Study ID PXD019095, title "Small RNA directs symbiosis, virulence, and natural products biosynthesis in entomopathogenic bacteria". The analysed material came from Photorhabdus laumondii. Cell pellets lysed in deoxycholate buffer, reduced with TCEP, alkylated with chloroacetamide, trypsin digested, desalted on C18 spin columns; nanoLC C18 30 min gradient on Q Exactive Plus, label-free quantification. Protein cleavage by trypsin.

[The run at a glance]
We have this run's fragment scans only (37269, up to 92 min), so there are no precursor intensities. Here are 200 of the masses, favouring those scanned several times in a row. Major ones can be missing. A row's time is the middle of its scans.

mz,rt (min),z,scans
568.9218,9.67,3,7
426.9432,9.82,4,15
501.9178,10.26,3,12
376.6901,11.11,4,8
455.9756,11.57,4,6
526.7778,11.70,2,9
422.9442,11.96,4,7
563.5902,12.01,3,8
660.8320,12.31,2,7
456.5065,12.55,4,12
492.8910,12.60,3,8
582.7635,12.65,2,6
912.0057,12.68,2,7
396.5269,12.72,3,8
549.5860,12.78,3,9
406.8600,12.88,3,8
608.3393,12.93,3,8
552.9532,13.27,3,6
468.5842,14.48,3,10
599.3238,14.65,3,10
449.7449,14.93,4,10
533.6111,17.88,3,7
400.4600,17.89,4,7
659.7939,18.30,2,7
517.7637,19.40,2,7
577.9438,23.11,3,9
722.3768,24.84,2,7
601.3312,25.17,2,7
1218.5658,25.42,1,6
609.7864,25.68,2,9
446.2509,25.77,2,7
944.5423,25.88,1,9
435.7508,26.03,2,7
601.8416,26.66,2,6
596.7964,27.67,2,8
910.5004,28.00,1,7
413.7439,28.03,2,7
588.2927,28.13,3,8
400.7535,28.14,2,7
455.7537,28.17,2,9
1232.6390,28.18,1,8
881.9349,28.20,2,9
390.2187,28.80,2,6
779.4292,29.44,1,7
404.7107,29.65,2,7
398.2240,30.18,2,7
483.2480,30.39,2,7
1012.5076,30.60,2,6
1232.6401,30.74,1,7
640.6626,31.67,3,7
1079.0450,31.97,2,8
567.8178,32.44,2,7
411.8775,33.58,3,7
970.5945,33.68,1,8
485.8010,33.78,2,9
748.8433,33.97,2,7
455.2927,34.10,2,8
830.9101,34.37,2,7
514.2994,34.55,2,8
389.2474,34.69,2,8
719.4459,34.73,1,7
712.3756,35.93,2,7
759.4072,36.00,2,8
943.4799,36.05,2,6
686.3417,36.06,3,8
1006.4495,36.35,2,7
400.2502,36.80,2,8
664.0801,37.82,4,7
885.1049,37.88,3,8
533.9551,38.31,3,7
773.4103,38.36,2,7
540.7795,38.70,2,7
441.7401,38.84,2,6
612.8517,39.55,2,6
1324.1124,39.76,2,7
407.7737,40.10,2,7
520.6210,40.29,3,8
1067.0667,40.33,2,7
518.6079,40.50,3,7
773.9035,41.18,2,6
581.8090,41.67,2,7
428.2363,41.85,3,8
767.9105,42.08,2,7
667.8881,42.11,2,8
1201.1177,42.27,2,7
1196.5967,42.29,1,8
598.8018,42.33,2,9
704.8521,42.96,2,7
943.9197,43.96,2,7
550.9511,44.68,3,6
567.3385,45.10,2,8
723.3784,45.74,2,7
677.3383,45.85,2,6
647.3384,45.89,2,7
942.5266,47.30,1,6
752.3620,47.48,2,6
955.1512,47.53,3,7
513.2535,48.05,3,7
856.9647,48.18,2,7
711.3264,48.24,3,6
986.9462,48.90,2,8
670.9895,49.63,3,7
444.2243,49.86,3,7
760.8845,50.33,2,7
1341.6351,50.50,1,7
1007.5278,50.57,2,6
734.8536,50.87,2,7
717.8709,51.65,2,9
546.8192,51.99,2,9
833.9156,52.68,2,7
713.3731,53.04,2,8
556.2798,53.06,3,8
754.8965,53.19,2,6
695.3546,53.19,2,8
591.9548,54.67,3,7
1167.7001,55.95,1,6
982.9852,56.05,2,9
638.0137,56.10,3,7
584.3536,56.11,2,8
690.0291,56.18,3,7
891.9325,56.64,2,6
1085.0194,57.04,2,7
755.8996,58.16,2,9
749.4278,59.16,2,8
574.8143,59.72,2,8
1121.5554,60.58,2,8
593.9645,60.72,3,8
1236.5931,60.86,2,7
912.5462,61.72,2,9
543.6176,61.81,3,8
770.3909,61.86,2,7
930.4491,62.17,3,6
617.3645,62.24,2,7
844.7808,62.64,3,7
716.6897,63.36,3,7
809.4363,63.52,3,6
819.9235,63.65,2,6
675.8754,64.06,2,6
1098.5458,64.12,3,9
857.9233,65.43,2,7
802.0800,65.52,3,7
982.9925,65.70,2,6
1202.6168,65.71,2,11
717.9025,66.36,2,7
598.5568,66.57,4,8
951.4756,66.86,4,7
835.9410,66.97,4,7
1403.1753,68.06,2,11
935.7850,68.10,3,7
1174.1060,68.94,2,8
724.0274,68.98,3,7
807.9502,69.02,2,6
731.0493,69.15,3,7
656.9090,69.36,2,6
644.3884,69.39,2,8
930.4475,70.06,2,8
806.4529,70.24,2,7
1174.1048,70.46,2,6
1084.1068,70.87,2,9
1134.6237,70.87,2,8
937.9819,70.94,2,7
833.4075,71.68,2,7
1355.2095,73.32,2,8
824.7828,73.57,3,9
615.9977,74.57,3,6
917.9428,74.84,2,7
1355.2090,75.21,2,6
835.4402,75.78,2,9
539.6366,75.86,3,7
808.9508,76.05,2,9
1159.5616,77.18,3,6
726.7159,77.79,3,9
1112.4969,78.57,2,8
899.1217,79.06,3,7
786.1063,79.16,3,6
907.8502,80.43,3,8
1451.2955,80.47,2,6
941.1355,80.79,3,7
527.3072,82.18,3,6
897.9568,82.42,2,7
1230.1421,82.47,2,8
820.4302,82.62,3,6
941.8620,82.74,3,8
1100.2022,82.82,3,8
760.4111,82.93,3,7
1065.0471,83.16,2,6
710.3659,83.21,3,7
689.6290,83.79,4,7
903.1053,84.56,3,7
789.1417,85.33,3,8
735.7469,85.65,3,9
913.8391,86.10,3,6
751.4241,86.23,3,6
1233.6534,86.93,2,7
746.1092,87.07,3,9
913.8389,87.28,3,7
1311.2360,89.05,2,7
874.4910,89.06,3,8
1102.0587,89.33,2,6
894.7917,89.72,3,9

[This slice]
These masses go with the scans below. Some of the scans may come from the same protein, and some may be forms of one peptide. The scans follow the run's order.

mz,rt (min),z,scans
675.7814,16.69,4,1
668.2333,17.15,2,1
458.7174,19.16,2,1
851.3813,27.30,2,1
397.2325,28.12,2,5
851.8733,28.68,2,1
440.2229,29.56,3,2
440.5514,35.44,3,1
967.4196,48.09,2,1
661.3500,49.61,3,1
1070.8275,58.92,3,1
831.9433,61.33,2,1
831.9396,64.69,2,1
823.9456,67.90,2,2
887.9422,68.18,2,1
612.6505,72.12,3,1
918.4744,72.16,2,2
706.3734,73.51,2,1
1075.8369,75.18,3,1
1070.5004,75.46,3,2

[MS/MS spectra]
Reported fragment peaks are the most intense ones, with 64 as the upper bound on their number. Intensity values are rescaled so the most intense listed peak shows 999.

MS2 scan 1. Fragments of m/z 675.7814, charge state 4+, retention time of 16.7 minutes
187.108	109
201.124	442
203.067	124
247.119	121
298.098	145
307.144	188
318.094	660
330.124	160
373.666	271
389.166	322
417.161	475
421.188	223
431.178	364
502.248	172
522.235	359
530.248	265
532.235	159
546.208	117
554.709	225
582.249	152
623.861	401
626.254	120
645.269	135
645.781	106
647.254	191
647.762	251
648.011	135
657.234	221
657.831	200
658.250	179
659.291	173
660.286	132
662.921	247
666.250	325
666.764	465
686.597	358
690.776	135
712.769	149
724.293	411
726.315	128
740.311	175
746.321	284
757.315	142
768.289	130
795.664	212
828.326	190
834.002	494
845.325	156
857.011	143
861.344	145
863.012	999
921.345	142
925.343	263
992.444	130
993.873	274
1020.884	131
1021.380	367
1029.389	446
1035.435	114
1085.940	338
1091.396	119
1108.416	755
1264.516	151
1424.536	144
Fragment annotation: {"307.144": "y2 +C(cam)K", "421.188": "y3 +N", "522.235": "y4 +T", "659.291": "y5 +H", "746.321": "y6 +S", "373.666": "y6(2+)", "861.344": "y7 +D", "1021.380": "y8 +C(cam)", "1108.416": "y9 +S", "554.709": "y9(2+)", "1264.516": "y11 +GV", "1424.536": "y12 +C(cam)", "712.769": "y12(2+)", "845.325": "y14(2+) +HQ", "925.343": "y15(2+) +C(cam)", "993.873": "y16(2+) +H", "662.921": "y16(3+)", "1029.389": "y17(2+) +A", "686.597": "y17(3+)", "1085.940": "y18(2+) +I", "724.293": "y18(3+)", "757.315": "y19(3+) +V", "795.664": "y20(3+) +D", "834.002": "y21(3+) +D", "863.012": "y22(3+) +S", "201.124": "b2 +IS", "431.178": "b4 +DD", "530.248": "b5 +V", "1091.396": "y9-NH3", "546.208": "y9-NH3(2+)", "768.289": "y13-NH3(2+)", "1020.884": "y17-NH3(2+)", "502.248": "a5", "187.108": "int(VS)", "203.067": "int(SD)", "298.098": "int(HC(cam))", "318.094": "int(SDD)", "330.124": "int(DDV)", "417.161": "int(SDDV)", "660.286": "y5+i"}
Peptide candidates:
1. ISDDVIAHC(cam)HQC(cam)GVSC(cam)DSHTNC(cam)K 99%
From: tRNA uridine(34) hydroxylase (trhO, Q7N5W3)

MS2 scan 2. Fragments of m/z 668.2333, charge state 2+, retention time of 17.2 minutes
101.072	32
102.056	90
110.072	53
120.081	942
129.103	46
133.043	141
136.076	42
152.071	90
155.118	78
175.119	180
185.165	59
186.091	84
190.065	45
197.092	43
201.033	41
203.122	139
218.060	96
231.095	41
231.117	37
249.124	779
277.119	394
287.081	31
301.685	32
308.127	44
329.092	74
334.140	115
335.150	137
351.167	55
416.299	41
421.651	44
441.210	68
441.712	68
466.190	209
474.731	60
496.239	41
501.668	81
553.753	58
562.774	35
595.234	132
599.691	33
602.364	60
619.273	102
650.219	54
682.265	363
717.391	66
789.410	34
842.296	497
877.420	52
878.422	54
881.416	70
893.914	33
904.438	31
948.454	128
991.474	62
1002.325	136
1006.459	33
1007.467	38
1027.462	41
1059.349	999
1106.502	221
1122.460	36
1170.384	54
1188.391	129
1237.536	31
Fragment annotation: {"175.119": "y1 +R", "335.150": "y2 +C(cam)", "466.190": "y3 +M", "595.234": "y4 +E", "682.265": "y5 +S", "842.296": "y6 +C(cam)", "421.651": "y6(2+)", "1002.325": "y7 +C(cam)", "501.668": "y7(2+)", "1059.349": "y8 +G", "1188.391": "y9 +E", "277.119": "b2 +FE", "334.140": "b3 +G", "1170.384": "y9-H2O", "249.124": "a2", "190.065": "int(GC(cam)-CO)", "218.060": "int(GC(cam))", "102.056": "Imm-E", "120.081": "Imm-F", "133.043": "Imm-C(cam)"}
Peptide candidates:
1. FEGC(cam)C(cam)SEMC(cam)R 99%
From: tRNA uridine(34) hydroxylase (trhO, Q7N5W3)

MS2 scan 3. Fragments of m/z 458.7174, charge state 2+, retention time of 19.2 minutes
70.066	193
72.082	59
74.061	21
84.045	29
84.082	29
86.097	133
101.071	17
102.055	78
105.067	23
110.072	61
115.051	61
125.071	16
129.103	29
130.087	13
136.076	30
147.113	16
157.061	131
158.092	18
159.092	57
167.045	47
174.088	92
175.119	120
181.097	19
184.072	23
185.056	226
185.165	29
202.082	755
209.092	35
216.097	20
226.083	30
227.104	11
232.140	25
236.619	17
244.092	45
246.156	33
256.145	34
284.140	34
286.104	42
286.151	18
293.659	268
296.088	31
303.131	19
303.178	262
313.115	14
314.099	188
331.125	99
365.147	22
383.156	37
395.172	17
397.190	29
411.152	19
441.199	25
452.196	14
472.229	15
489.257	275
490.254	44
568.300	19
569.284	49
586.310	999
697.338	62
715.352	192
Fragment annotation: {"175.119": "y1 +R", "246.156": "y2 +A", "303.178": "y3 +G", "489.257": "y4 +W", "586.310": "y5 +P", "293.659": "y5(2+)", "715.352": "y6 +E", "202.082": "b2 +SN", "331.125": "b3 +E", "158.092": "y1-NH3", "286.151": "y3-NH3", "472.229": "y4-NH3", "236.619": "y4-NH3(2+)", "569.284": "y5-NH3", "697.338": "y6-H2O", "184.072": "b2-H2O", "185.056": "b2-NH3", "313.115": "b3-H2O", "314.099": "b3-NH3", "411.152": "b4-NH3", "174.088": "a2", "303.131": "a3", "209.092": "int(EP-H2O)", "216.097": "int(NE-CO)", "226.083": "int(NE-H2O)", "227.104": "int(EP)", "244.092": "int(NE)", "256.145": "int(PW-CO)", "284.140": "int(PW)", "70.066": "Imm-P", "84.045": "Imm-E-H2O", "102.055": "Imm-E", "159.092": "Imm-W", "490.254": "y4+i"}
Peptide candidates:
1. SNEPWGAR 99%
From: PAS domain-containing protein (GPY51_20125, A0A6L9JNZ1)

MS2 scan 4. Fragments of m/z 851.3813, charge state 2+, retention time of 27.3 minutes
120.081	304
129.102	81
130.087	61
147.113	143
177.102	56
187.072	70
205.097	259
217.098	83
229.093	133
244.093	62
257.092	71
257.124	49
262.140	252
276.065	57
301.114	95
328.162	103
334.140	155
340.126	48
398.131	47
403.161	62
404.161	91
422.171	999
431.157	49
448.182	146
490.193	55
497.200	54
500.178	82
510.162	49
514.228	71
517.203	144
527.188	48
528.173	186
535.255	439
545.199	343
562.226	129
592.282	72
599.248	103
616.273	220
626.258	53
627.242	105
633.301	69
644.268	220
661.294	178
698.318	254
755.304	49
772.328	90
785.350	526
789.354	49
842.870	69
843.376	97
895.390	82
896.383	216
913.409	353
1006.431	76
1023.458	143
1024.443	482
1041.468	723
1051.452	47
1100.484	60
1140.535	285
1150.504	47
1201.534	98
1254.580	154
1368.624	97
Fragment annotation: {"147.113": "y1 +K", "262.140": "y2 +D", "422.171": "y3 +C(cam)", "535.255": "y4 +I", "698.318": "y5 +Y", "785.350": "y6 +S", "913.409": "y7 +Q", "1041.468": "y8 +Q", "1140.535": "y9 +V", "1254.580": "y10 +N", "1368.624": "y11 +N", "205.097": "b2 +FG", "334.140": "b3 +E", "448.182": "b4 +N", "562.226": "b5 +N", "661.294": "b6 +V", "789.354": "b7 +Q", "129.102": "y1-H2O", "130.087": "y1-NH3", "404.161": "y3-H2O", "895.390": "y7-H2O", "896.383": "y7-NH3", "1023.458": "y8-H2O", "1024.443": "y8-NH3", "431.157": "b4-NH3", "545.199": "b5-NH3", "644.268": "b6-NH3", "772.328": "b7-NH3", "177.102": "a2", "633.301": "a6", "842.870": "precursor-NH3(2+)", "187.072": "int(GE)", "229.093": "int(NN)", "244.093": "int(EN)", "257.124": "int(QQ)", "276.065": "int(C(cam)D)", "301.114": "int(GEN)", "328.162": "int(NNV)", "120.081": "Imm-F", "843.376": "precursor-NH3(2+)+i"}
Peptide candidates:
1. FGENNVQQSYIC(cam)DK 99%
From: PAS domain-containing protein (GPY51_20125, A0A6L9JNZ1)

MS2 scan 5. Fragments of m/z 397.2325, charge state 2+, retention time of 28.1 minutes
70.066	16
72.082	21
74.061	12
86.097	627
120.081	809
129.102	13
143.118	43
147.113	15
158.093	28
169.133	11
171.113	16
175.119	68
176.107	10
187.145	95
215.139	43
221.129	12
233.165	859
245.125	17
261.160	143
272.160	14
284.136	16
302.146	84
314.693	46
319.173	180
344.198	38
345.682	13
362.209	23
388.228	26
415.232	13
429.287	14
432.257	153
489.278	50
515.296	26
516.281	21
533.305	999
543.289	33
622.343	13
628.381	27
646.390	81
Fragment annotation: {"175.119": "y1 +R", "319.173": "y3 +GS", "432.257": "y4 +I", "533.305": "y5 +T", "646.390": "y6 +I", "261.160": "b2 +FI", "362.209": "b3 +T", "158.093": "y1-NH3", "245.125": "y2-NH3", "302.146": "y3-NH3", "415.232": "y4-NH3", "515.296": "y5-H2O", "516.281": "y5-NH3", "628.381": "y6-H2O", "314.693": "y6-H2O(2+)", "344.198": "b3-H2O", "233.165": "a2", "388.228": "precursor-H2O(2+)", "143.118": "int(IG-CO)", "171.113": "int(IG)", "187.145": "int(IT-CO)", "215.139": "int(IT)", "272.160": "int(TIG)", "74.061": "Imm-T", "86.097": "Imm-L/I", "120.081": "Imm-F"}
Peptide candidates:
1. FITIGSR 99%
From: PAS domain-containing protein (GPY51_20125, A0A6L9JNZ1)

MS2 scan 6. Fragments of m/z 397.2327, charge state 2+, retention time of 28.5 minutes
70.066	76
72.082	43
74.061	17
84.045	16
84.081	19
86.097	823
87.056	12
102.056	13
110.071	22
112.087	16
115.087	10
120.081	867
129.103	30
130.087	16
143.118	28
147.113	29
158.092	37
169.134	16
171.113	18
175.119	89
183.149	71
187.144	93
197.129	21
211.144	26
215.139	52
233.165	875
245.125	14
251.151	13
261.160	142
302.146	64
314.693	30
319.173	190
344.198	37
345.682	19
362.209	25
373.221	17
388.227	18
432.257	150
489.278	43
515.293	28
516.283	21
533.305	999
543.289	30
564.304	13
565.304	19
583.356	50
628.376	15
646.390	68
Same precursor as scan 5 and at about the same time. Shared peaks include that scan's b2, b3, y1, y3, y4, y5 and y6.
Fragment annotation: {"175.119": "y1 +R", "319.173": "y3 +GS", "432.257": "y4 +I", "533.305": "y5 +T", "646.390": "y6 +I", "261.160": "b2 +FI", "362.209": "b3 +T", "158.092": "y1-NH3", "245.125": "y2-NH3", "302.146": "y3-NH3", "515.293": "y5-H2O", "516.283": "y5-NH3", "628.376": "y6-H2O", "314.693": "y6-H2O(2+)", "344.198": "b3-H2O", "233.165": "a2", "388.227": "precursor-H2O(2+)", "143.118": "int(IG-CO)", "171.113": "int(IG)", "187.144": "int(IT-CO)", "197.129": "int(IT-H2O)", "215.139": "int(IT)", "74.061": "Imm-T", "86.097": "Imm-L/I", "112.087": "Imm-R-NH3", "120.081": "Imm-F"}
Peptide candidates:
1. FITIGSR 99%
From: PAS domain-containing protein (GPY51_20125, A0A6L9JNZ1)

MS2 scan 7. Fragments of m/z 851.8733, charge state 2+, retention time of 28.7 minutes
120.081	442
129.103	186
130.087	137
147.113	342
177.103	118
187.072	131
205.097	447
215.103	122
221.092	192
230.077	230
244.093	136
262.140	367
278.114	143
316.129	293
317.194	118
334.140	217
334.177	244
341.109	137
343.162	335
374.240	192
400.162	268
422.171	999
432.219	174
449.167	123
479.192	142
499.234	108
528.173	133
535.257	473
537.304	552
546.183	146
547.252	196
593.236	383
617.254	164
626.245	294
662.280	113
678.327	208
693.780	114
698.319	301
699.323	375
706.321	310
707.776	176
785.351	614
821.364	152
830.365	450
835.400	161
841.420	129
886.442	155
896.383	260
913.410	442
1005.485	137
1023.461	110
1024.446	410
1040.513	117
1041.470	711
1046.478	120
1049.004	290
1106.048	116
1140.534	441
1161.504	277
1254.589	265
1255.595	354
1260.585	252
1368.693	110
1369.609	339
Compared with scan 4, this peptide measures about 0.98 Da heavier. Recurring here: scan 4's y3, y4, y5, y6, y7, y8, y9 and y10. Moved by the same mass: scan 4's b4 to 449.167, b6 to 662.280, y11 to 1369.609.
Fragment annotation: {"147.113": "y1 +K", "262.140": "y2 +D", "422.171": "y3 +C(cam)", "535.257": "y4 +I", "698.319": "y5 +Y", "785.351": "y6 +S", "913.410": "y7 +Q", "1041.470": "y8 +Q", "1140.534": "y9 +V", "1254.589": "y10 +N", "1369.609": "y11 +N(deam)", "205.097": "b2 +FG", "334.140": "b3 +E", "449.167": "b4 +N(deam)", "662.280": "b6 +NV", "129.103": "y1-H2O", "130.087": "y1-NH3", "896.383": "y7-NH3", "1023.461": "y8-H2O", "1024.446": "y8-NH3", "316.129": "b3-H2O", "546.183": "b5-NH3", "177.103": "a2", "187.072": "int(GE)", "230.077": "int(N(deam)N)", "120.081": "Imm-F", "1255.595": "y10+i"}
Peptide candidates:
1. FGEN(deam)NVQQSYIC(cam)DK 95%
2. FGENN(deam)VQQSYIC(cam)DK 5%
Too few site-determining ions to place the modification firmly.
From: PAS domain-containing protein (GPY51_20125, A0A6L9JNZ1)

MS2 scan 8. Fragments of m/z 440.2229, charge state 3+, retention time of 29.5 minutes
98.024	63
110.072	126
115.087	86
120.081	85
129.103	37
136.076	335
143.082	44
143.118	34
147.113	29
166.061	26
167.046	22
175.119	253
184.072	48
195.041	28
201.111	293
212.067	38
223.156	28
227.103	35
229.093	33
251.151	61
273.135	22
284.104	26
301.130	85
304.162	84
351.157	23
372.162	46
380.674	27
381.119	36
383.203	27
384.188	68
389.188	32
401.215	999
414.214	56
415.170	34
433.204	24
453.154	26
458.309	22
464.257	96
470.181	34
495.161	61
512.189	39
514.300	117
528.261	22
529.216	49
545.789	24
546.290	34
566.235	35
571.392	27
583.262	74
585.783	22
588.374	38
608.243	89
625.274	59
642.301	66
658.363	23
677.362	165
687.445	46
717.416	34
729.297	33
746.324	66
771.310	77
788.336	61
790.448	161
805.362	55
Fragment annotation: {"175.119": "y1 +R", "304.162": "y2 +E", "401.215": "y3 +P", "201.111": "y3(2+)", "514.300": "y4 +I", "677.362": "y5 +Y", "790.448": "y6 +L", "464.257": "y7(2+) +H", "545.789": "y8(2+) +Y", "229.093": "b2 +NN", "529.216": "b4 +YH", "642.301": "b5 +L", "805.362": "b6 +Y", "383.203": "y3-H2O", "384.188": "y3-NH3", "212.067": "b2-NH3", "512.189": "b4-NH3", "625.274": "b5-NH3", "788.336": "b6-NH3", "223.156": "int(HL-CO)", "227.103": "int(PE)", "251.151": "int(HL)", "273.135": "int(YH-CO)", "301.130": "int(YH)", "414.214": "int(YHL)", "415.170": "int(NYH)", "528.261": "int(NYHL)", "110.072": "Imm-H", "136.076": "Imm-Y"}
Peptide candidates:
1. NNYHLYIPER 99%
From: PAS domain-containing protein (GPY51_20125, A0A6L9JNZ1)

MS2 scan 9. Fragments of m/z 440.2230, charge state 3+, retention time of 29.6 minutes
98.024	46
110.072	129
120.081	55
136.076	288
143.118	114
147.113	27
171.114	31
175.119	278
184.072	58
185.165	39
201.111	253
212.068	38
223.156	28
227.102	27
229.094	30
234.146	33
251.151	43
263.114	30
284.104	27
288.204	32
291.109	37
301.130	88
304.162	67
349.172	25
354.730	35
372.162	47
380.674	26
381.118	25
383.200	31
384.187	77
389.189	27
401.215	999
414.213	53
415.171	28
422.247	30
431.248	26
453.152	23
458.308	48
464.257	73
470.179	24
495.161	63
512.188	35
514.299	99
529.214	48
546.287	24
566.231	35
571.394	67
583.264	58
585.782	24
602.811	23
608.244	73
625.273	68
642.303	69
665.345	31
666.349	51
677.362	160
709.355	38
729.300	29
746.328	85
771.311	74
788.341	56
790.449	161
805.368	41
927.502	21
The same precursor as scan 8 and at about the same time. Shared peaks include that scan's y1, y2, y3, y3(2+), y4, y5, y6 and y7(2+).
Fragment annotation: {"175.119": "y1 +R", "304.162": "y2 +E", "401.215": "y3 +P", "201.111": "y3(2+)", "514.299": "y4 +I", "677.362": "y5 +Y", "790.449": "y6 +L", "927.502": "y7 +H", "464.257": "y7(2+)", "602.811": "y9(2+) +NY", "229.094": "b2 +NN", "529.214": "b4 +YH", "642.303": "b5 +L", "805.368": "b6 +Y", "383.200": "y3-H2O", "384.187": "y3-NH3", "212.068": "b2-NH3", "512.188": "b4-NH3", "625.273": "b5-NH3", "788.341": "b6-NH3", "223.156": "int(HL-CO)", "227.102": "int(PE)", "251.151": "int(HL)", "301.130": "int(YH)", "414.213": "int(YHL)", "415.171": "int(NYH)", "110.072": "Imm-H", "136.076": "Imm-Y"}
Peptide candidates:
1. NNYHLYIPER 99%
From: PAS domain-containing protein (GPY51_20125, A0A6L9JNZ1)

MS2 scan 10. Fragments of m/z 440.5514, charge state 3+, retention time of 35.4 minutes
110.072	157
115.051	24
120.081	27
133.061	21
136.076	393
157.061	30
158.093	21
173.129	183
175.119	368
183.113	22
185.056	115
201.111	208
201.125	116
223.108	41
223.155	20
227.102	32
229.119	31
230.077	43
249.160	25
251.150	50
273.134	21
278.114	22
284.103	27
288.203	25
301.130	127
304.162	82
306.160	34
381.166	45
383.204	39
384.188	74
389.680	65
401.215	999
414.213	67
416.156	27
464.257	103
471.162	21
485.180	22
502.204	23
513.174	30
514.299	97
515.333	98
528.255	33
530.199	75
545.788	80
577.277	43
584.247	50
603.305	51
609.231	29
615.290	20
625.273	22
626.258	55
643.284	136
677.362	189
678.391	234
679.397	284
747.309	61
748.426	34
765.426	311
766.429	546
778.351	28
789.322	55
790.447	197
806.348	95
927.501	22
Relative to scan 9, this peptide measures about 0.99 Da heavier. The peaks in common include that scan's y2, y3, y3(2+), y4, y5, y6, y7 and y7(2+). Moved by the same mass, divided by the ion's charge: that scan's b2 to 230.077, b4 to 530.199, b5 to 643.284, b6 to 806.348, y9(2+) to 603.305.
Fragment annotation: {"175.119": "y1 +R", "304.162": "y2 +E", "401.215": "y3 +P", "201.111": "y3(2+)", "514.299": "y4 +I", "677.362": "y5 +Y", "790.447": "y6 +L", "927.501": "y7 +H", "464.257": "y7(2+)", "545.788": "y8(2+) +Y", "603.305": "y9(2+) +N(deam)", "230.077": "b2 +NN(deam)", "530.199": "b4 +YH", "643.284": "b5 +L", "806.348": "b6 +Y", "158.093": "y1-NH3", "383.204": "y3-H2O", "384.188": "y3-NH3", "513.174": "b4-NH3", "625.273": "b5-H2O", "626.258": "b5-NH3", "789.322": "b6-NH3", "502.204": "a4", "615.290": "a5", "778.351": "a6", "223.155": "int(HL-CO)", "227.102": "int(PE)", "251.150": "int(HL)", "273.134": "int(YH-CO)", "301.130": "int(YH)", "414.213": "int(YHL)", "416.156": "int(N(deam)YH)", "577.277": "int(YHLY)", "110.072": "Imm-H", "136.076": "Imm-Y"}
Peptide candidates:
1. NN(deam)YHLYIPER 95%
From: PAS domain-containing protein (GPY51_20125, A0A6L9JNZ1)

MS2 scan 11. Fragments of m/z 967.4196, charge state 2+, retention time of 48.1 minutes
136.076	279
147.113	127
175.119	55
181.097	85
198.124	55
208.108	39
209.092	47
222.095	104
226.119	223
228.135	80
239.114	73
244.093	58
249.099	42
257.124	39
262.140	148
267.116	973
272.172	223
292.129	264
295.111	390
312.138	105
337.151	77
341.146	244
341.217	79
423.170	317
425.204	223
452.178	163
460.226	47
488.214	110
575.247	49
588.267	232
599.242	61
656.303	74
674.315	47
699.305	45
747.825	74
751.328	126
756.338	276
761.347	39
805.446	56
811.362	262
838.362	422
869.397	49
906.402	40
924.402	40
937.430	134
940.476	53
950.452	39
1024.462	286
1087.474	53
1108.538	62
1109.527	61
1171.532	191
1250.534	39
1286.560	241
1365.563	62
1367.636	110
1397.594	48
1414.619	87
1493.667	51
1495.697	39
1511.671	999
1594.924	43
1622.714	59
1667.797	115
Fragment annotation: {"147.113": "y1 +K", "262.140": "y2 +D", "425.204": "y3 +Y", "588.267": "y4 +Y", "751.328": "y5 +Y", "838.362": "y6 +S", "937.430": "y7 +V", "1024.462": "y8 +S", "1171.532": "y9 +F", "1286.560": "y10 +D", "1414.619": "y11 +Q", "1511.671": "y12 +P", "756.338": "y12(2+)", "295.111": "b2 +MY", "423.170": "b3 +Q", "1397.594": "y11-NH3", "699.305": "y11-NH3(2+)", "1493.667": "y12-H2O", "747.825": "y12-NH3(2+)", "1622.714": "y13-NH3", "811.362": "y13-H2O(2+)", "267.116": "a2", "198.124": "int(QP-CO)", "226.119": "int(QP)", "244.093": "int(QD)", "292.129": "int(YQ)", "341.146": "int(PQD)", "488.214": "int(PQDF)", "575.247": "int(PQDFS)", "674.315": "int(PQDFSV)", "136.076": "Imm-Y"}
Peptide candidates:
1. MYQPQDFSVSYYYDK 99%
From: PAS domain-containing protein (GPY51_20125, A0A6L9JNZ1)

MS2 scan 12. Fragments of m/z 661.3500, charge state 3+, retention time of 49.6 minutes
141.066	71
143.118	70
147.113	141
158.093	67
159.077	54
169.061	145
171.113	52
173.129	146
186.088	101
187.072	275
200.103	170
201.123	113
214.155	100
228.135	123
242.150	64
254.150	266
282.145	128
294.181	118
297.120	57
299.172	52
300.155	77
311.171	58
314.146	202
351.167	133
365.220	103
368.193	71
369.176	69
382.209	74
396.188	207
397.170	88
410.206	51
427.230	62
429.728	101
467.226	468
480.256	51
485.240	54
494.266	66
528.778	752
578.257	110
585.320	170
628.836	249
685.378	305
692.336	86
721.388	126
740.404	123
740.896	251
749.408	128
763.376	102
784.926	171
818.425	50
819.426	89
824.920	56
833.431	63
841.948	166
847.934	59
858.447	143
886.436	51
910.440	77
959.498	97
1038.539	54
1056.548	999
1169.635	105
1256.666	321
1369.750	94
Fragment annotation: {"147.113": "y1 +K", "294.181": "y2 +F", "365.220": "y3 +A", "494.266": "y4 +E", "721.388": "y6 +NL", "858.447": "y7 +H", "429.728": "y7(2+)", "959.498": "y8 +T", "480.256": "y8(2+)", "1056.548": "y9 +P", "528.778": "y9(2+)", "1169.635": "y10 +L", "585.320": "y10(2+)", "1256.666": "y11 +S", "628.836": "y11(2+)", "1369.750": "y12 +I", "685.378": "y12(2+)", "749.408": "y13(2+) +Q", "784.926": "y14(2+) +A", "841.948": "y15(2+) +N", "187.072": "b2 +EG", "300.155": "b3 +I", "485.240": "b5 +NA", "1038.539": "y9-H2O", "740.404": "y13-H2O(2+)", "740.896": "y13-NH3(2+)", "833.431": "y15-NH3(2+)", "169.061": "b2-H2O", "282.145": "b3-H2O", "396.188": "b4-H2O", "397.170": "b4-NH3", "467.226": "b5-H2O", "159.077": "a2", "143.118": "int(GI-CO)", "158.093": "int(NA-CO)", "171.113": "int(GI)", "173.129": "int(IS-CO)", "186.088": "int(NA)", "200.103": "int(AQ)", "201.123": "int(IS)", "214.155": "int(QI-CO)", "228.135": "int(IN)", "242.150": "int(QI)", "299.172": "int(INA)", "314.146": "int(NAQ)", "427.230": "int(INAQ)", "692.336": "int(PTHNLE)"}
Peptide candidates:
1. EGINAQISLPTHNLEAFK 99%
From: tRNA uridine(34) hydroxylase (trhO, Q7N5W3)

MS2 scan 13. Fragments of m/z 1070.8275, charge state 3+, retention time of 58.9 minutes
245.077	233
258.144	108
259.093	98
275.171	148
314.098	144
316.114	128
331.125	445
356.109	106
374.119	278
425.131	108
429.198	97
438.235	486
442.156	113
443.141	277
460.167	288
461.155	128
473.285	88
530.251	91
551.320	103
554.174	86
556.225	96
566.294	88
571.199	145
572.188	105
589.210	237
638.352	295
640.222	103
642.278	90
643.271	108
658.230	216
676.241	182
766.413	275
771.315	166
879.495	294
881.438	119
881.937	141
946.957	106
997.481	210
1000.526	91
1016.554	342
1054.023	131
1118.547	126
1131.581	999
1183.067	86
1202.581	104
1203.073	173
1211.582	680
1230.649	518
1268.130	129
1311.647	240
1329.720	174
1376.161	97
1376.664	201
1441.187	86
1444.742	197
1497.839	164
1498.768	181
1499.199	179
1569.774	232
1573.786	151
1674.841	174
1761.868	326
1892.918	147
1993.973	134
Fragment annotation: {"275.171": "y2 +QK", "438.235": "y3 +Y", "551.320": "y4 +I", "638.352": "y5 +S", "766.413": "y6 +Q", "879.495": "y7 +I", "1016.554": "y8 +H", "1131.581": "y9 +N(deam)", "566.294": "y9(2+)", "1230.649": "y10 +V", "1329.720": "y11 +V", "1444.742": "y12 +D", "1573.786": "y13 +E", "1674.841": "y14 +T", "1761.868": "y15 +S", "881.438": "y15(2+)", "1892.918": "y16 +M", "946.957": "y16(2+)", "1993.973": "y17 +T", "997.481": "y17(2+)", "1054.023": "y18(2+) +L", "1118.547": "y19(2+) +E", "1183.067": "y20(2+) +E", "1211.582": "y21(2+) +G", "1268.130": "y22(2+) +I", "1311.647": "y23(2+) +S", "1376.161": "y24(2+) +E", "331.125": "b3 +SQD", "460.167": "b4 +E", "589.210": "b5 +E", "676.241": "b6 +S", "258.144": "y2-NH3", "1202.581": "y21-H2O(2+)", "1203.073": "y21-NH3(2+)", "314.098": "b3-NH3", "442.156": "b4-H2O", "443.141": "b4-NH3", "571.199": "b5-H2O", "572.188": "b5-NH3", "658.230": "b6-H2O", "771.315": "b7-H2O", "245.077": "int(DE)", "259.093": "int(EE)", "316.114": "int(GEE)", "356.109": "int(DEE-H2O)", "374.119": "int(DEE)", "429.198": "int(IGEE)", "461.155": "int(DEES)", "881.937": "y15(2+)+i", "1376.664": "y24(2+)+i"}
Peptide candidates:
1. SQDEESIGEELTMSTEDVVN(deam)HIQSIYQK 99%
From: PAS domain-containing protein (GPY51_20125, A0A6L9JNZ1)

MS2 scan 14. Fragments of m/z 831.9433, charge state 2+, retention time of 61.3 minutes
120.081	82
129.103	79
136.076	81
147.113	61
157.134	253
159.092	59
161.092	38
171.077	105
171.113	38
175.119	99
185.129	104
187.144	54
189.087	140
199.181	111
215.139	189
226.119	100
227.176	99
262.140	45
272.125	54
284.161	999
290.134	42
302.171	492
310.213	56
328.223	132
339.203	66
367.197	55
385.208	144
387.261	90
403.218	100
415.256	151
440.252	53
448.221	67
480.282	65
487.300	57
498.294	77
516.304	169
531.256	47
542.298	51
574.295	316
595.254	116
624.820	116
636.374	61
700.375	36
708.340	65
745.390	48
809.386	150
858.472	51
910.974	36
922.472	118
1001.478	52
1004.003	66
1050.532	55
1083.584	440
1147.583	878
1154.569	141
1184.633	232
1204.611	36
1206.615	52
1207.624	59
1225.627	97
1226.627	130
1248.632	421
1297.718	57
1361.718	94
Fragment annotation: {"147.113": "y1 +K", "262.140": "y2 +D", "448.221": "y3 +W", "595.254": "y4 +M(ox)", "708.340": "y5 +L", "809.386": "y6 +T", "922.472": "y7 +L", "1050.532": "y8 +Q", "1147.583": "y9 +P", "574.295": "y9(2+)", "1248.632": "y10 +T", "624.820": "y10(2+)", "1361.718": "y11 +I", "189.087": "b2 +ST", "302.171": "b3 +L", "415.256": "b4 +I", "516.304": "b5 +T", "129.103": "y1-H2O", "531.256": "y4-CH4SO", "745.390": "y6-CH4SO", "858.472": "y7-CH4SO", "1083.584": "y9-CH4SO", "542.298": "y9-CH4SO(2+)", "1184.633": "y10-CH4SO", "1297.718": "y11-CH4SO", "171.077": "b2-H2O", "284.161": "b3-H2O", "498.294": "b5-H2O", "161.092": "a2", "387.261": "a4", "187.144": "int(TL-CO)", "199.181": "int(LI-CO)", "215.139": "int(TL)", "226.119": "int(PQ)", "227.176": "int(LI)", "310.213": "int(TLI-H2O)", "328.223": "int(TLI)", "339.203": "int(PQL)", "440.252": "int(ITPQ)", "700.375": "int(PQLTLM(ox))", "159.092": "Imm-W"}
Peptide candidates:
1. STLITPQLTLM(ox)WDK 99%
From: PAS domain-containing protein (GPY51_20125, A0A6L9JNZ1)

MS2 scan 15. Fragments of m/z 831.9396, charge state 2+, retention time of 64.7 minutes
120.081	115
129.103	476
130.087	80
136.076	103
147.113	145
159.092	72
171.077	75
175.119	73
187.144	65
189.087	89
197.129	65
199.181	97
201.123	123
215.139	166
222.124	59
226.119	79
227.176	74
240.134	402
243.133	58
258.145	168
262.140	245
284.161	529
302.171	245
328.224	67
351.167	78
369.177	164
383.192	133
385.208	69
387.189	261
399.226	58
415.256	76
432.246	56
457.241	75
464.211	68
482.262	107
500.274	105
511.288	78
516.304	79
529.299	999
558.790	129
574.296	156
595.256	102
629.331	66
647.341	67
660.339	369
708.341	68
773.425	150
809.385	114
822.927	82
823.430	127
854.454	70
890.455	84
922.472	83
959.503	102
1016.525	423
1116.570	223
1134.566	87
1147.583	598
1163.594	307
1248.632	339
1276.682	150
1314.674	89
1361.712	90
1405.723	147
Same precursor as scan 14, but 3 min later. The peaks in common include scan 14's y4, y5, y6, y7, y9, y9(2+), y10 and y11.
Fragment annotation: {"147.113": "y1 +K", "262.140": "y2 +D", "595.256": "y4 +M(ox)W", "708.341": "y5 +L", "809.385": "y6 +T", "922.472": "y7 +L", "1147.583": "y9 +PQ", "574.296": "y9(2+)", "1248.632": "y10 +T", "1361.712": "y11 +I", "189.087": "b2 +ST", "302.171": "b3 +L", "415.256": "b4 +I", "516.304": "b5 +T", "129.103": "y1-H2O", "130.087": "y1-NH3", "171.077": "b2-H2O", "284.161": "b3-H2O", "823.430": "precursor-NH3(2+)", "328.224": "int(TLI)", "159.092": "Imm-W"}
Peptide candidates:
1. STLITPQLTLM(ox)WDK 90%
2. STLITPQLTLMW(ox)DK 5%
Too few site-determining ions to place the modification firmly.
From: PAS domain-containing protein (GPY51_20125, A0A6L9JNZ1)
Apparently also in the isolation window: EKELFGWIMPGIDK, 2+, precursor 831.93. Ions: b2 258.145, b3 387.189, y4 432.246, b4 500.274, y5 529.299, b5 647.341, y6 660.339, y7 773.425, y8 959.503, y9 1016.525, b9 1134.566, y10 1163.594, y11 1276.682, y12 1405.723

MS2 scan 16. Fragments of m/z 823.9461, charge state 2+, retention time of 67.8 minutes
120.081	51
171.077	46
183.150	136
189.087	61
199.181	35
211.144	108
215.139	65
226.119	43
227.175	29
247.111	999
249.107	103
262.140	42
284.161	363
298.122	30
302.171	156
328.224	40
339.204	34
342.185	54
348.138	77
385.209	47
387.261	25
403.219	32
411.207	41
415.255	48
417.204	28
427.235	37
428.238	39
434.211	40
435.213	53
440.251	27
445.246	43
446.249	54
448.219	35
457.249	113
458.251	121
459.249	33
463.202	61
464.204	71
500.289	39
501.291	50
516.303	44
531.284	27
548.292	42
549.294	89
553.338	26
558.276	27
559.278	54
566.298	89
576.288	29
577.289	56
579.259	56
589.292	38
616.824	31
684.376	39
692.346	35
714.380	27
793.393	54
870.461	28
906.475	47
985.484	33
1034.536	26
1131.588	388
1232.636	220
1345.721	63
Against scan 15, the neutral mass is about 15.99 Da lighter. Recurring here: scan 15's b2, b3, b4, b5 and y2. Moved by the same mass: scan 15's y4 to 579.259, y5 to 692.346, y6 to 793.393, y7 to 906.475, y9 to 1131.588.
Fragment annotation: {"262.140": "y2 +DK", "448.219": "y3 +W", "579.259": "y4 +M", "692.346": "y5 +L", "793.393": "y6 +T", "906.475": "y7 +L", "1034.536": "y8 +Q", "1131.588": "y9 +P", "566.298": "y9(2+)", "1232.636": "y10 +T", "616.824": "y10(2+)", "1345.721": "y11 +I", "189.087": "b2 +ST", "302.171": "b3 +L", "415.255": "b4 +I", "516.303": "b5 +T", "171.077": "b2-H2O", "284.161": "b3-H2O", "387.261": "a4", "328.224": "int(TLI)", "339.204": "int(PQL)", "440.251": "int(ITPQ)", "553.338": "int(PQLTL)", "684.376": "int(PQLTLM)"}
Peptide candidates:
1. STLITPQLTLMWDK 99%
From: PAS domain-containing protein (GPY51_20125, A0A6L9JNZ1)

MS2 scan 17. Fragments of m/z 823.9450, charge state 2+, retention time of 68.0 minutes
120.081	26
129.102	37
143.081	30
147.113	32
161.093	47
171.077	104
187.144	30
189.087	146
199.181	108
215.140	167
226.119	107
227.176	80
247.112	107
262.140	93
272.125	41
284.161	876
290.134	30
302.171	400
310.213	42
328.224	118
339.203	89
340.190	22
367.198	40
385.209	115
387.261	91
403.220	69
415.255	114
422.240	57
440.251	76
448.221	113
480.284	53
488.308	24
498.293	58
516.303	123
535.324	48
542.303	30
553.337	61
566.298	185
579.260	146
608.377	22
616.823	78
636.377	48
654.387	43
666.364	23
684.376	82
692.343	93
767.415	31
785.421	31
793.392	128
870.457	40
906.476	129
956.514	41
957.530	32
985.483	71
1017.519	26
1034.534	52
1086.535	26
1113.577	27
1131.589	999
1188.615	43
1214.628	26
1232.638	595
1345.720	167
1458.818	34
Same precursor as scan 16 and at about the same time. Recurring here: scan 16's y6, y7, y8, y9, y9(2+), y10, y10(2+) and y11.
Fragment annotation: {"147.113": "y1 +K", "262.140": "y2 +D", "448.221": "y3 +W", "579.260": "y4 +M", "692.343": "y5 +L", "793.392": "y6 +T", "906.476": "y7 +L", "1034.534": "y8 +Q", "1131.589": "y9 +P", "566.298": "y9(2+)", "1232.638": "y10 +T", "616.823": "y10(2+)", "1345.720": "y11 +I", "189.087": "b2 +ST", "302.171": "b3 +L", "415.255": "b4 +I", "516.303": "b5 +T", "129.102": "y1-H2O", "1113.577": "y9-H2O", "1214.628": "y10-H2O", "171.077": "b2-H2O", "284.161": "b3-H2O", "498.293": "b5-H2O", "161.093": "a2", "387.261": "a4", "488.308": "a5", "187.144": "int(TL-CO)", "199.181": "int(LI-CO)", "215.140": "int(TL)", "226.119": "int(PQ)", "227.176": "int(LI)", "310.213": "int(TLI-H2O)", "328.224": "int(TLI)", "339.203": "int(PQL)", "440.251": "int(ITPQ)", "553.337": "int(PQLTL)", "684.376": "int(PQLTLM)"}
Peptide candidates:
1. STLITPQLTLMWDK 99%
From: PAS domain-containing protein (GPY51_20125, A0A6L9JNZ1)

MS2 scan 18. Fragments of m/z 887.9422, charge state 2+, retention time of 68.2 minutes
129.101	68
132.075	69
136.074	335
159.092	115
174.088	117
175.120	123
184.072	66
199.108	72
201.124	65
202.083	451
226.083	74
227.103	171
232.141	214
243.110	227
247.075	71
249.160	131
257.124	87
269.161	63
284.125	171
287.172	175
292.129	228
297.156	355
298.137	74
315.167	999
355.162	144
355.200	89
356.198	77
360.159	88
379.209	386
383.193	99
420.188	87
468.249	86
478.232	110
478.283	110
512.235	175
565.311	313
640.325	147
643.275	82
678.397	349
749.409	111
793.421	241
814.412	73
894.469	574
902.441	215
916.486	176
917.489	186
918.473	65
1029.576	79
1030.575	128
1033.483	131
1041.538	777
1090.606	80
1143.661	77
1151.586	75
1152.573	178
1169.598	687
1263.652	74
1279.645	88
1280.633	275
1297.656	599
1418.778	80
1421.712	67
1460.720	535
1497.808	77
Fragment annotation: {"175.120": "y1 +R", "232.141": "y2 +G", "379.209": "y3 +F", "478.283": "y4 +V", "565.311": "y5 +S", "678.397": "y6 +L", "793.421": "y7 +D", "894.469": "y8 +T", "1041.538": "y9 +F", "1169.598": "y10 +Q", "1460.720": "y12 +YQ", "202.083": "b2 +NS", "315.167": "b3 +L", "478.232": "b4 +Y", "1151.586": "y10-H2O", "1152.573": "y10-NH3", "1280.633": "y11-NH3", "640.325": "y11-H2O(2+)", "184.072": "b2-H2O", "297.156": "b3-H2O", "298.137": "b3-NH3", "174.088": "a2", "287.172": "a3", "201.124": "int(SL)", "257.124": "int(QQ)", "292.129": "int(YQ)", "420.188": "int(YQQ)", "136.074": "Imm-Y"}
Peptide candidates:
1. NSLYQQFTDLSVFGR 99%
From: tRNA uridine(34) hydroxylase (trhO, Q7N5W3)

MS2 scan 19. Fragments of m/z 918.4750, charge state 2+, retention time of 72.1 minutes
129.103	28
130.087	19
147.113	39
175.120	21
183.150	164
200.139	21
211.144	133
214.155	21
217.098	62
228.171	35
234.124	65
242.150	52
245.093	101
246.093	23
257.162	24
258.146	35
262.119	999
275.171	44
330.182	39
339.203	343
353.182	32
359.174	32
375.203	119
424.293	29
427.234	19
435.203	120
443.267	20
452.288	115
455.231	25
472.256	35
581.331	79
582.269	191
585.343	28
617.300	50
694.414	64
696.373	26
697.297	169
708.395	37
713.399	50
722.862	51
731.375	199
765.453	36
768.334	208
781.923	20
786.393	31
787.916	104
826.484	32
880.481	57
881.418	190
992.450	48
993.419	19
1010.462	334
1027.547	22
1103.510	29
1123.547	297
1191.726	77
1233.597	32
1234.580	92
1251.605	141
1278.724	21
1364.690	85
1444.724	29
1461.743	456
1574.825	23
Fragment annotation: {"147.113": "y1 +K", "275.171": "y2 +Q", "435.203": "y3 +C(cam)", "582.269": "y4 +F", "697.297": "y5 +D", "768.334": "y6 +A", "881.418": "y7 +L", "1010.462": "y8 +E", "1123.547": "y9 +I", "1251.605": "y10 +Q", "1364.690": "y11 +L", "1461.743": "y12 +P", "731.375": "y12(2+)", "1574.825": "y13 +L", "787.916": "y13(2+)", "262.119": "b2 +FN", "375.203": "b3 +L", "472.256": "b4 +P", "585.343": "b5 +L", "713.399": "b6 +Q", "826.484": "b7 +I", "129.103": "y1-H2O", "130.087": "y1-NH3", "257.162": "y2-H2O", "258.146": "y2-NH3", "992.450": "y8-H2O", "1233.597": "y10-H2O", "1234.580": "y10-NH3", "617.300": "y10-H2O(2+)", "1444.724": "y12-NH3", "722.862": "y12-NH3(2+)", "245.093": "b2-NH3", "455.231": "b4-NH3", "696.373": "b6-NH3", "234.124": "a2", "183.150": "int(LP-CO)", "211.144": "int(LP)", "214.155": "int(LQ-CO)", "242.150": "int(LQ)", "339.203": "int(PLQ)", "452.288": "int(LPLQ)", "581.331": "int(PLQIE)", "694.414": "int(PLQIEL)", "246.093": "b2-NH3+i"}
Peptide candidates:
1. FNLPLQIELADFC(cam)QK 99%
From: PAS domain-containing protein (GPY51_20125, A0A6L9JNZ1)

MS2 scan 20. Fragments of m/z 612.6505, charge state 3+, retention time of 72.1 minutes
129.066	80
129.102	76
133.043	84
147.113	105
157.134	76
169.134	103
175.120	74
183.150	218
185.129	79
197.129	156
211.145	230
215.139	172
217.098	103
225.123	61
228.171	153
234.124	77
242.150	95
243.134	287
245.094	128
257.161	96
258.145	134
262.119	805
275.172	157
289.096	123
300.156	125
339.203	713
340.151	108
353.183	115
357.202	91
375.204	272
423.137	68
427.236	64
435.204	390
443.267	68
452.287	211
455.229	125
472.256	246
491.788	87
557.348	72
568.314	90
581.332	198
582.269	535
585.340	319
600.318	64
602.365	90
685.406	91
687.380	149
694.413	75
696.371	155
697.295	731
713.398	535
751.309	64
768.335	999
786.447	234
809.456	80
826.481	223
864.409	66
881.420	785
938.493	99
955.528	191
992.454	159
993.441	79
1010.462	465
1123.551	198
The same neutral mass as scan 19, at another charge and at about the same time. The peaks in common include scan 19's y2, y3, y4, y5, y6, y7, y8 and y9.
Fragment annotation: {"147.113": "y1 +K", "275.172": "y2 +Q", "435.204": "y3 +C(cam)", "582.269": "y4 +F", "697.295": "y5 +D", "768.335": "y6 +A", "881.420": "y7 +L", "1010.462": "y8 +E", "1123.551": "y9 +I", "262.119": "b2 +FN", "375.204": "b3 +L", "472.256": "b4 +P", "585.340": "b5 +L", "713.398": "b6 +Q", "826.481": "b7 +I", "955.528": "b8 +E", "129.102": "y1-H2O", "257.161": "y2-H2O", "258.145": "y2-NH3", "340.151": "y5-H2O(2+)", "751.309": "y6-NH3", "992.454": "y8-H2O", "993.441": "y8-NH3", "245.094": "b2-NH3", "455.229": "b4-NH3", "568.314": "b5-NH3", "696.371": "b6-NH3", "809.456": "b7-NH3", "938.493": "b8-NH3", "234.124": "a2", "557.348": "a5", "685.406": "a6", "157.134": "int(LA-CO)", "183.150": "int(LP-CO)", "185.129": "int(LA)", "211.145": "int(LP)", "215.139": "int(IE-CO)", "225.123": "int(IE-H2O)", "242.150": "int(LQ)", "243.134": "int(IE)", "289.096": "int(C(cam)Q)", "300.156": "int(LAD)", "339.203": "int(PLQ)", "423.137": "int(DFC(cam))", "452.287": "int(LPLQ)", "581.332": "int(PLQIE)", "694.413": "int(PLQIEL)", "133.043": "Imm-C(cam)"}
Peptide candidates:
1. FNLPLQIELADFC(cam)QK 99%
From: PAS domain-containing protein (GPY51_20125, A0A6L9JNZ1)

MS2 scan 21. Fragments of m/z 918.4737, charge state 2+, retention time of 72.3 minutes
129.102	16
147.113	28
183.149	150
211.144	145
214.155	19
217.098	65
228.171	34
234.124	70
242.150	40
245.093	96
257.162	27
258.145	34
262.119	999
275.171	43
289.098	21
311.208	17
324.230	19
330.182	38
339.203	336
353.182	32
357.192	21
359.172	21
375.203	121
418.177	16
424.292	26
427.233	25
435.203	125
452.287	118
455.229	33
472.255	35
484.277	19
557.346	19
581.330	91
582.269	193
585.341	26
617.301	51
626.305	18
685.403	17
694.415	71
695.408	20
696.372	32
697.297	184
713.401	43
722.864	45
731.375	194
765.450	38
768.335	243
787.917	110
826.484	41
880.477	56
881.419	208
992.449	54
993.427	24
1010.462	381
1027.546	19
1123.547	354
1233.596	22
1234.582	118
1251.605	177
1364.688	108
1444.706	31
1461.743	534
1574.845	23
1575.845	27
The same precursor as scan 19 and at about the same time. Shared peaks include scan 19's y7, y8, y9, y10, y11, y12, y12(2+) and y13(2+).
Fragment annotation: {"147.113": "y1 +K", "275.171": "y2 +Q", "435.203": "y3 +C(cam)", "582.269": "y4 +F", "697.297": "y5 +D", "768.335": "y6 +A", "881.419": "y7 +L", "1010.462": "y8 +E", "1123.547": "y9 +I", "1251.605": "y10 +Q", "626.305": "y10(2+)", "1364.688": "y11 +L", "1461.743": "y12 +P", "731.375": "y12(2+)", "787.917": "y13(2+) +L", "262.119": "b2 +FN", "375.203": "b3 +L", "472.255": "b4 +P", "585.341": "b5 +L", "713.401": "b6 +Q", "826.484": "b7 +I", "129.102": "y1-H2O", "257.162": "y2-H2O", "258.145": "y2-NH3", "418.177": "y3-NH3", "992.449": "y8-H2O", "993.427": "y8-NH3", "1233.596": "y10-H2O", "1234.582": "y10-NH3", "617.301": "y10-H2O(2+)", "1444.706": "y12-NH3", "722.864": "y12-NH3(2+)", "245.093": "b2-NH3", "357.192": "b3-H2O", "455.229": "b4-NH3", "696.372": "b6-NH3", "234.124": "a2", "557.346": "a5", "685.403": "a6", "183.149": "int(LP-CO)", "211.144": "int(LP)", "214.155": "int(LQ-CO)", "242.150": "int(LQ)", "289.098": "int(C(cam)Q)", "324.230": "int(LPL)", "339.203": "int(PLQ)", "452.287": "int(LPLQ)", "484.277": "int(LQIE)", "581.330": "int(PLQIE)", "694.415": "int(PLQIEL)", "695.408": "int(PLQIEL)+i"}
Peptide candidates:
1. FNLPLQIELADFC(cam)QK 99%
From: PAS domain-containing protein (GPY51_20125, A0A6L9JNZ1)

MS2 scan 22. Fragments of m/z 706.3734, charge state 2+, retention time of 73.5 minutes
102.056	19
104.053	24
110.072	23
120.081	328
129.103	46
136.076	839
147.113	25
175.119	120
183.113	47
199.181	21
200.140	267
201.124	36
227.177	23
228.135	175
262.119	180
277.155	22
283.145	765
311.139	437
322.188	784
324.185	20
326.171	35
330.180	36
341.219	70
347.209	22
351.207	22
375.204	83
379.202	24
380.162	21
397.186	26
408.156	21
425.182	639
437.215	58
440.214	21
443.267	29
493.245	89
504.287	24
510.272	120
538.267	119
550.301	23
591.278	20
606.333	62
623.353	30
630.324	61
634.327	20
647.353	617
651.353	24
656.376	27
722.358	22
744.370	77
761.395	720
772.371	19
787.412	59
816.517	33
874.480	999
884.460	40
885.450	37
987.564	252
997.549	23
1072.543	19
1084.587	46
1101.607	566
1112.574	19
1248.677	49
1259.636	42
Fragment annotation: {"175.119": "y1 +R", "322.188": "y2 +F", "437.215": "y3 +D", "550.301": "y4 +L", "647.353": "y5 +P", "761.395": "y6 +N", "874.480": "y7 +L", "987.564": "y8 +I", "1101.607": "y9 +N", "1248.677": "y10 +F", "311.139": "b2 +YF", "425.182": "b3 +N", "538.267": "b4 +I", "651.353": "b5 +L", "630.324": "y5-NH3", "744.370": "y6-NH3", "1084.587": "y9-NH3", "408.156": "b3-NH3", "634.327": "b5-NH3", "1072.543": "b9-H2O", "283.145": "a2", "397.186": "a3", "510.272": "a4", "623.353": "a5", "199.181": "int(IL-CO)", "200.140": "int(NI-CO)", "227.177": "int(IL)", "228.135": "int(NI)", "262.119": "int(FN)", "326.171": "int(PLD)", "341.219": "int(NIL)", "375.204": "int(FNI)", "440.214": "int(NPLD)", "120.081": "Imm-F", "136.076": "Imm-Y"}
Peptide candidates:
1. YFNILNPLDFR 99%
From: tRNA uridine(34) hydroxylase (trhO, Q7N5W3)

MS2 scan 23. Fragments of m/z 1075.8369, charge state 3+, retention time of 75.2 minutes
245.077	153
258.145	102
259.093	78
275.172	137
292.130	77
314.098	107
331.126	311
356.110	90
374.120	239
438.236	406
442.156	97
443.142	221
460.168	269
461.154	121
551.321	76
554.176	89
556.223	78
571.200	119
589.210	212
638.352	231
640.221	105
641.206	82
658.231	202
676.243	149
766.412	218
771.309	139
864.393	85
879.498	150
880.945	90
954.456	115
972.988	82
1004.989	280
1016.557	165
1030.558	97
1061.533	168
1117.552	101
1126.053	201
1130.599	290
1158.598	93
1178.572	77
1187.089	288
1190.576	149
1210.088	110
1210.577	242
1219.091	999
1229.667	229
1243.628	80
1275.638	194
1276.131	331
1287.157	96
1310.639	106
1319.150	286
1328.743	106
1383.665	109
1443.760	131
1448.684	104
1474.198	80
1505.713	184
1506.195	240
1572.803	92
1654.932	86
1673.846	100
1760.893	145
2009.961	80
Against scan 13, this peptide measures about 15.03 Da heavier. Shared peaks include that scan's b6, y2, y3, y4, y5, y6, y7 and y8. Shifted by that mass, divided by the ion's charge: that scan's y16(2+) to 954.456, y17(2+) to 1004.989, y18(2+) to 1061.533, y19(2+) to 1126.053, y20(2+) to 1190.576.
Fragment annotation: {"275.172": "y2 +QK", "438.236": "y3 +Y", "551.321": "y4 +I", "638.352": "y5 +S", "766.412": "y6 +Q", "879.498": "y7 +I", "1016.557": "y8 +H", "1130.599": "y9 +N", "1229.667": "y10 +V", "1328.743": "y11 +V", "1443.760": "y12 +D", "1572.803": "y13 +E", "1673.846": "y14 +T", "1760.893": "y15 +S", "880.945": "y15(2+)", "954.456": "y16(2+) +M(ox)", "1004.989": "y17(2+) +T", "1061.533": "y18(2+) +L", "1126.053": "y19(2+) +E", "1190.576": "y20(2+) +E", "1219.091": "y21(2+) +G", "1275.638": "y22(2+) +I", "1319.150": "y23(2+) +S", "1383.665": "y24(2+) +E", "1505.713": "y26(2+) +DE", "331.126": "b3 +SQD", "460.168": "b4 +E", "589.210": "b5 +E", "676.243": "b6 +S", "258.145": "y2-NH3", "972.988": "y17-CH4SO(2+)", "1117.552": "y19-NH3(2+)", "1187.089": "y21-CH4SO(2+)", "1210.088": "y21-H2O(2+)", "1210.577": "y21-NH3(2+)", "1243.628": "y22-CH4SO(2+)", "1287.157": "y23-CH4SO(2+)", "1310.639": "y23-NH3(2+)", "314.098": "b3-NH3", "442.156": "b4-H2O", "443.142": "b4-NH3", "571.200": "b5-H2O", "658.231": "b6-H2O", "771.309": "b7-H2O", "245.077": "int(DE)", "259.093": "int(EE)", "292.130": "int(YQ)", "356.110": "int(DEE-H2O)", "374.120": "int(DEE)", "461.154": "int(DEES)", "1276.131": "y22(2+)+i", "1506.195": "y26(2+)+i"}
Peptide candidates:
1. SQDEESIGEELTM(ox)STEDVVNHIQSIYQK 90%
From: PAS domain-containing protein (GPY51_20125, A0A6L9JNZ1)

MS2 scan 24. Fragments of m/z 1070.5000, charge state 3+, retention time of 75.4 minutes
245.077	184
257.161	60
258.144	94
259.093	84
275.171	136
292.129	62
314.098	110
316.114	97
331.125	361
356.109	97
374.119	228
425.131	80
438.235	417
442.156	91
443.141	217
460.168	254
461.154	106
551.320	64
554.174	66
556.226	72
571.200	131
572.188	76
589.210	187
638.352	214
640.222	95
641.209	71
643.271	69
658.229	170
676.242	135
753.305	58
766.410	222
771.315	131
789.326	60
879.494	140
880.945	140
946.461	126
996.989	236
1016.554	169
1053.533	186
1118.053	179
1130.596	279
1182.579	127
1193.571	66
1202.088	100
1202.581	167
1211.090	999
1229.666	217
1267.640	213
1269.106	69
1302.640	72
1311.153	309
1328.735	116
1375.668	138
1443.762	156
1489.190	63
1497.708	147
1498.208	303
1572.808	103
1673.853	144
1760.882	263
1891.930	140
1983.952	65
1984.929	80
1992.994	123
Against scan 13, the neutral mass is about 0.98 Da lighter. Shared peaks include that scan's b6, y2, y3, y4, y5, y6, y7 and y8. Shifted by that mass: that scan's y9 to 1130.596, y10 to 1229.666, y11 to 1328.735, y12 to 1443.762, y13 to 1572.808.
Fragment annotation: {"275.171": "y2 +QK", "438.235": "y3 +Y", "551.320": "y4 +I", "638.352": "y5 +S", "766.410": "y6 +Q", "879.494": "y7 +I", "1016.554": "y8 +H", "1130.596": "y9 +N", "1229.666": "y10 +V", "1328.735": "y11 +V", "1443.762": "y12 +D", "1572.808": "y13 +E", "1673.853": "y14 +T", "1760.882": "y15 +S", "880.945": "y15(2+)", "1891.930": "y16 +M", "946.461": "y16(2+)", "996.989": "y17(2+) +T", "1053.533": "y18(2+) +L", "1118.053": "y19(2+) +E", "1182.579": "y20(2+) +E", "1211.090": "y21(2+) +G", "1311.153": "y23(2+) +SI", "1375.668": "y24(2+) +E", "1497.708": "y26(2+) +DE", "331.125": "b3 +SQD", "460.168": "b4 +E", "589.210": "b5 +E", "676.242": "b6 +S", "789.326": "b7 +I", "257.161": "y2-H2O", "258.144": "y2-NH3", "1202.088": "y21-H2O(2+)", "1202.581": "y21-NH3(2+)", "1302.640": "y23-NH3(2+)", "1489.190": "y26-NH3(2+)", "314.098": "b3-NH3", "442.156": "b4-H2O", "443.141": "b4-NH3", "571.200": "b5-H2O", "572.188": "b5-NH3", "658.229": "b6-H2O", "771.315": "b7-H2O", "245.077": "int(DE)", "259.093": "int(EE)", "292.129": "int(YQ)", "316.114": "int(GEE)", "356.109": "int(DEE-H2O)", "374.119": "int(DEE)", "461.154": "int(DEES)", "1498.208": "y26(2+)+i"}
Peptide candidates:
1. SQDEESIGEELTMSTEDVVNHIQSIYQK 99%
From: PAS domain-containing protein (GPY51_20125, A0A6L9JNZ1)

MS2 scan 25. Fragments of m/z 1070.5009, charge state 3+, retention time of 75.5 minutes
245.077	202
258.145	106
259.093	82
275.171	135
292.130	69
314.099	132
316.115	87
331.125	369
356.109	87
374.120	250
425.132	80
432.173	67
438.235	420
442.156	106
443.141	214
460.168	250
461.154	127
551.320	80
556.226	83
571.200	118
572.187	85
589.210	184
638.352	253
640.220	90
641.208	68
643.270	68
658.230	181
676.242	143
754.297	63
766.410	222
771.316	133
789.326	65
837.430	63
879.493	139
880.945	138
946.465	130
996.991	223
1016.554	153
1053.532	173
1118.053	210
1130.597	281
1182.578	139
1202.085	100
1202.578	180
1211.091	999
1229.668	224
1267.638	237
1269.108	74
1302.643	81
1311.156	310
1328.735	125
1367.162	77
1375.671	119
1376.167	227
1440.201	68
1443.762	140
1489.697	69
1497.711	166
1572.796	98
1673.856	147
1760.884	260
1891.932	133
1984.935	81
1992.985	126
The same precursor as scan 24 and at about the same time. The peaks in common include scan 24's y17(2+), y18(2+), y19(2+), y20(2+), y21(2+), y23(2+), y24(2+) and y26(2+).
Fragment annotation: {"275.171": "y2 +QK", "438.235": "y3 +Y", "551.320": "y4 +I", "638.352": "y5 +S", "766.410": "y6 +Q", "879.493": "y7 +I", "1016.554": "y8 +H", "1130.597": "y9 +N", "1229.668": "y10 +V", "1328.735": "y11 +V", "1443.762": "y12 +D", "1572.796": "y13 +E", "1673.856": "y14 +T", "837.430": "y14(2+)", "1760.884": "y15 +S", "880.945": "y15(2+)", "1891.932": "y16 +M", "946.465": "y16(2+)", "1992.985": "y17 +T", "996.991": "y17(2+)", "1053.532": "y18(2+) +L", "1118.053": "y19(2+) +E", "1182.578": "y20(2+) +E", "1211.091": "y21(2+) +G", "1267.638": "y22(2+) +I", "1311.156": "y23(2+) +S", "1375.671": "y24(2+) +E", "1440.201": "y25(2+) +E", "1497.711": "y26(2+) +D", "331.125": "b3 +SQD", "460.168": "b4 +E", "589.210": "b5 +E", "676.242": "b6 +S", "789.326": "b7 +I", "258.145": "y2-NH3", "1202.085": "y21-H2O(2+)", "1202.578": "y21-NH3(2+)", "1302.643": "y23-NH3(2+)", "1367.162": "y24-NH3(2+)", "314.099": "b3-NH3", "442.156": "b4-H2O", "443.141": "b4-NH3", "571.200": "b5-H2O", "572.187": "b5-NH3", "658.230": "b6-H2O", "771.316": "b7-H2O", "432.173": "a4", "245.077": "int(DE)", "259.093": "int(EE)", "292.130": "int(YQ)", "316.115": "int(GEE)", "356.109": "int(DEE-H2O)", "374.120": "int(DEE)", "461.154": "int(DEES)", "1376.167": "y24(2+)+i"}
Peptide candidates:
1. SQDEESIGEELTMSTEDVVNHIQSIYQK 99%
From: PAS domain-containing protein (GPY51_20125, A0A6L9JNZ1)

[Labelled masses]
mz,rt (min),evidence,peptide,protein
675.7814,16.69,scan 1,ISDDVIAHC(cam)HQC(cam)GVSC(cam)DSHTNC(cam)K,trhO
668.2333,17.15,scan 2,FEGC(cam)C(cam)SEMC(cam)R,trhO
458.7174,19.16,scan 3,SNEPWGAR,PAS domain-containing protein (A0A6L9JNZ1)
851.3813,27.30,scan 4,FGENNVQQSYIC(cam)DK,PAS domain-containing protein (A0A6L9JNZ1)
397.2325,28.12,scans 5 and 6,FITIGSR,PAS domain-containing protein (A0A6L9JNZ1)
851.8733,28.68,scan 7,FGEN(deam)NVQQSYIC(cam)DK (site uncertain),PAS domain-containing protein (A0A6L9JNZ1)
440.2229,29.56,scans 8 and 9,NNYHLYIPER,PAS domain-containing protein (A0A6L9JNZ1)
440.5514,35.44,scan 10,NN(deam)YHLYIPER,PAS domain-containing protein (A0A6L9JNZ1)
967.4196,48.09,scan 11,MYQPQDFSVSYYYDK,PAS domain-containing protein (A0A6L9JNZ1)
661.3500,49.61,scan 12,EGINAQISLPTHNLEAFK,trhO
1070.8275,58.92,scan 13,SQDEESIGEELTMSTEDVVN(deam)HIQSIYQK,PAS domain-containing protein (A0A6L9JNZ1)
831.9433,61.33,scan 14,STLITPQLTLM(ox)WDK,PAS domain-containing protein (A0A6L9JNZ1)
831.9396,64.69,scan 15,STLITPQLTLM(ox)WDK (site uncertain),PAS domain-containing protein (A0A6L9JNZ1)
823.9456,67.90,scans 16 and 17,STLITPQLTLMWDK,PAS domain-containing protein (A0A6L9JNZ1)
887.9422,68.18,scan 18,NSLYQQFTDLSVFGR,trhO
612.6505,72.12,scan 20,FNLPLQIELADFC(cam)QK,PAS domain-containing protein (A0A6L9JNZ1)
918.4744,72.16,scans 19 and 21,FNLPLQIELADFC(cam)QK,PAS domain-containing protein (A0A6L9JNZ1)
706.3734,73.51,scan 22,YFNILNPLDFR,trhO
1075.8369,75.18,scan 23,SQDEESIGEELTM(ox)STEDVVNHIQSIYQK,PAS domain-containing protein (A0A6L9JNZ1)
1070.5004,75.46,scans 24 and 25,SQDEESIGEELTMSTEDVVNHIQSIYQK,PAS domain-containing protein (A0A6L9JNZ1)

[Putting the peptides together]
- Scans 1, 2, 12, 18 and 22: 5 peptides of tRNA uridine(34) hydroxylase (trhO, Q7N5W3). These scans cover residues 32-57, 63-80, 259-281 and 299-308 of its 352 residues.
- Scans 3, 4, 5, 6, 7, 8, 9, 10, 11, 13, 14, 15, 16, 17, 19, 20, 21, 23, 24 and 25: 8 peptides of PAS domain-containing protein (GPY51_20125, A0A6L9JNZ1). These scans cover residues 8-29, 95-108, 125-139 and 168-227 of its 229 residues.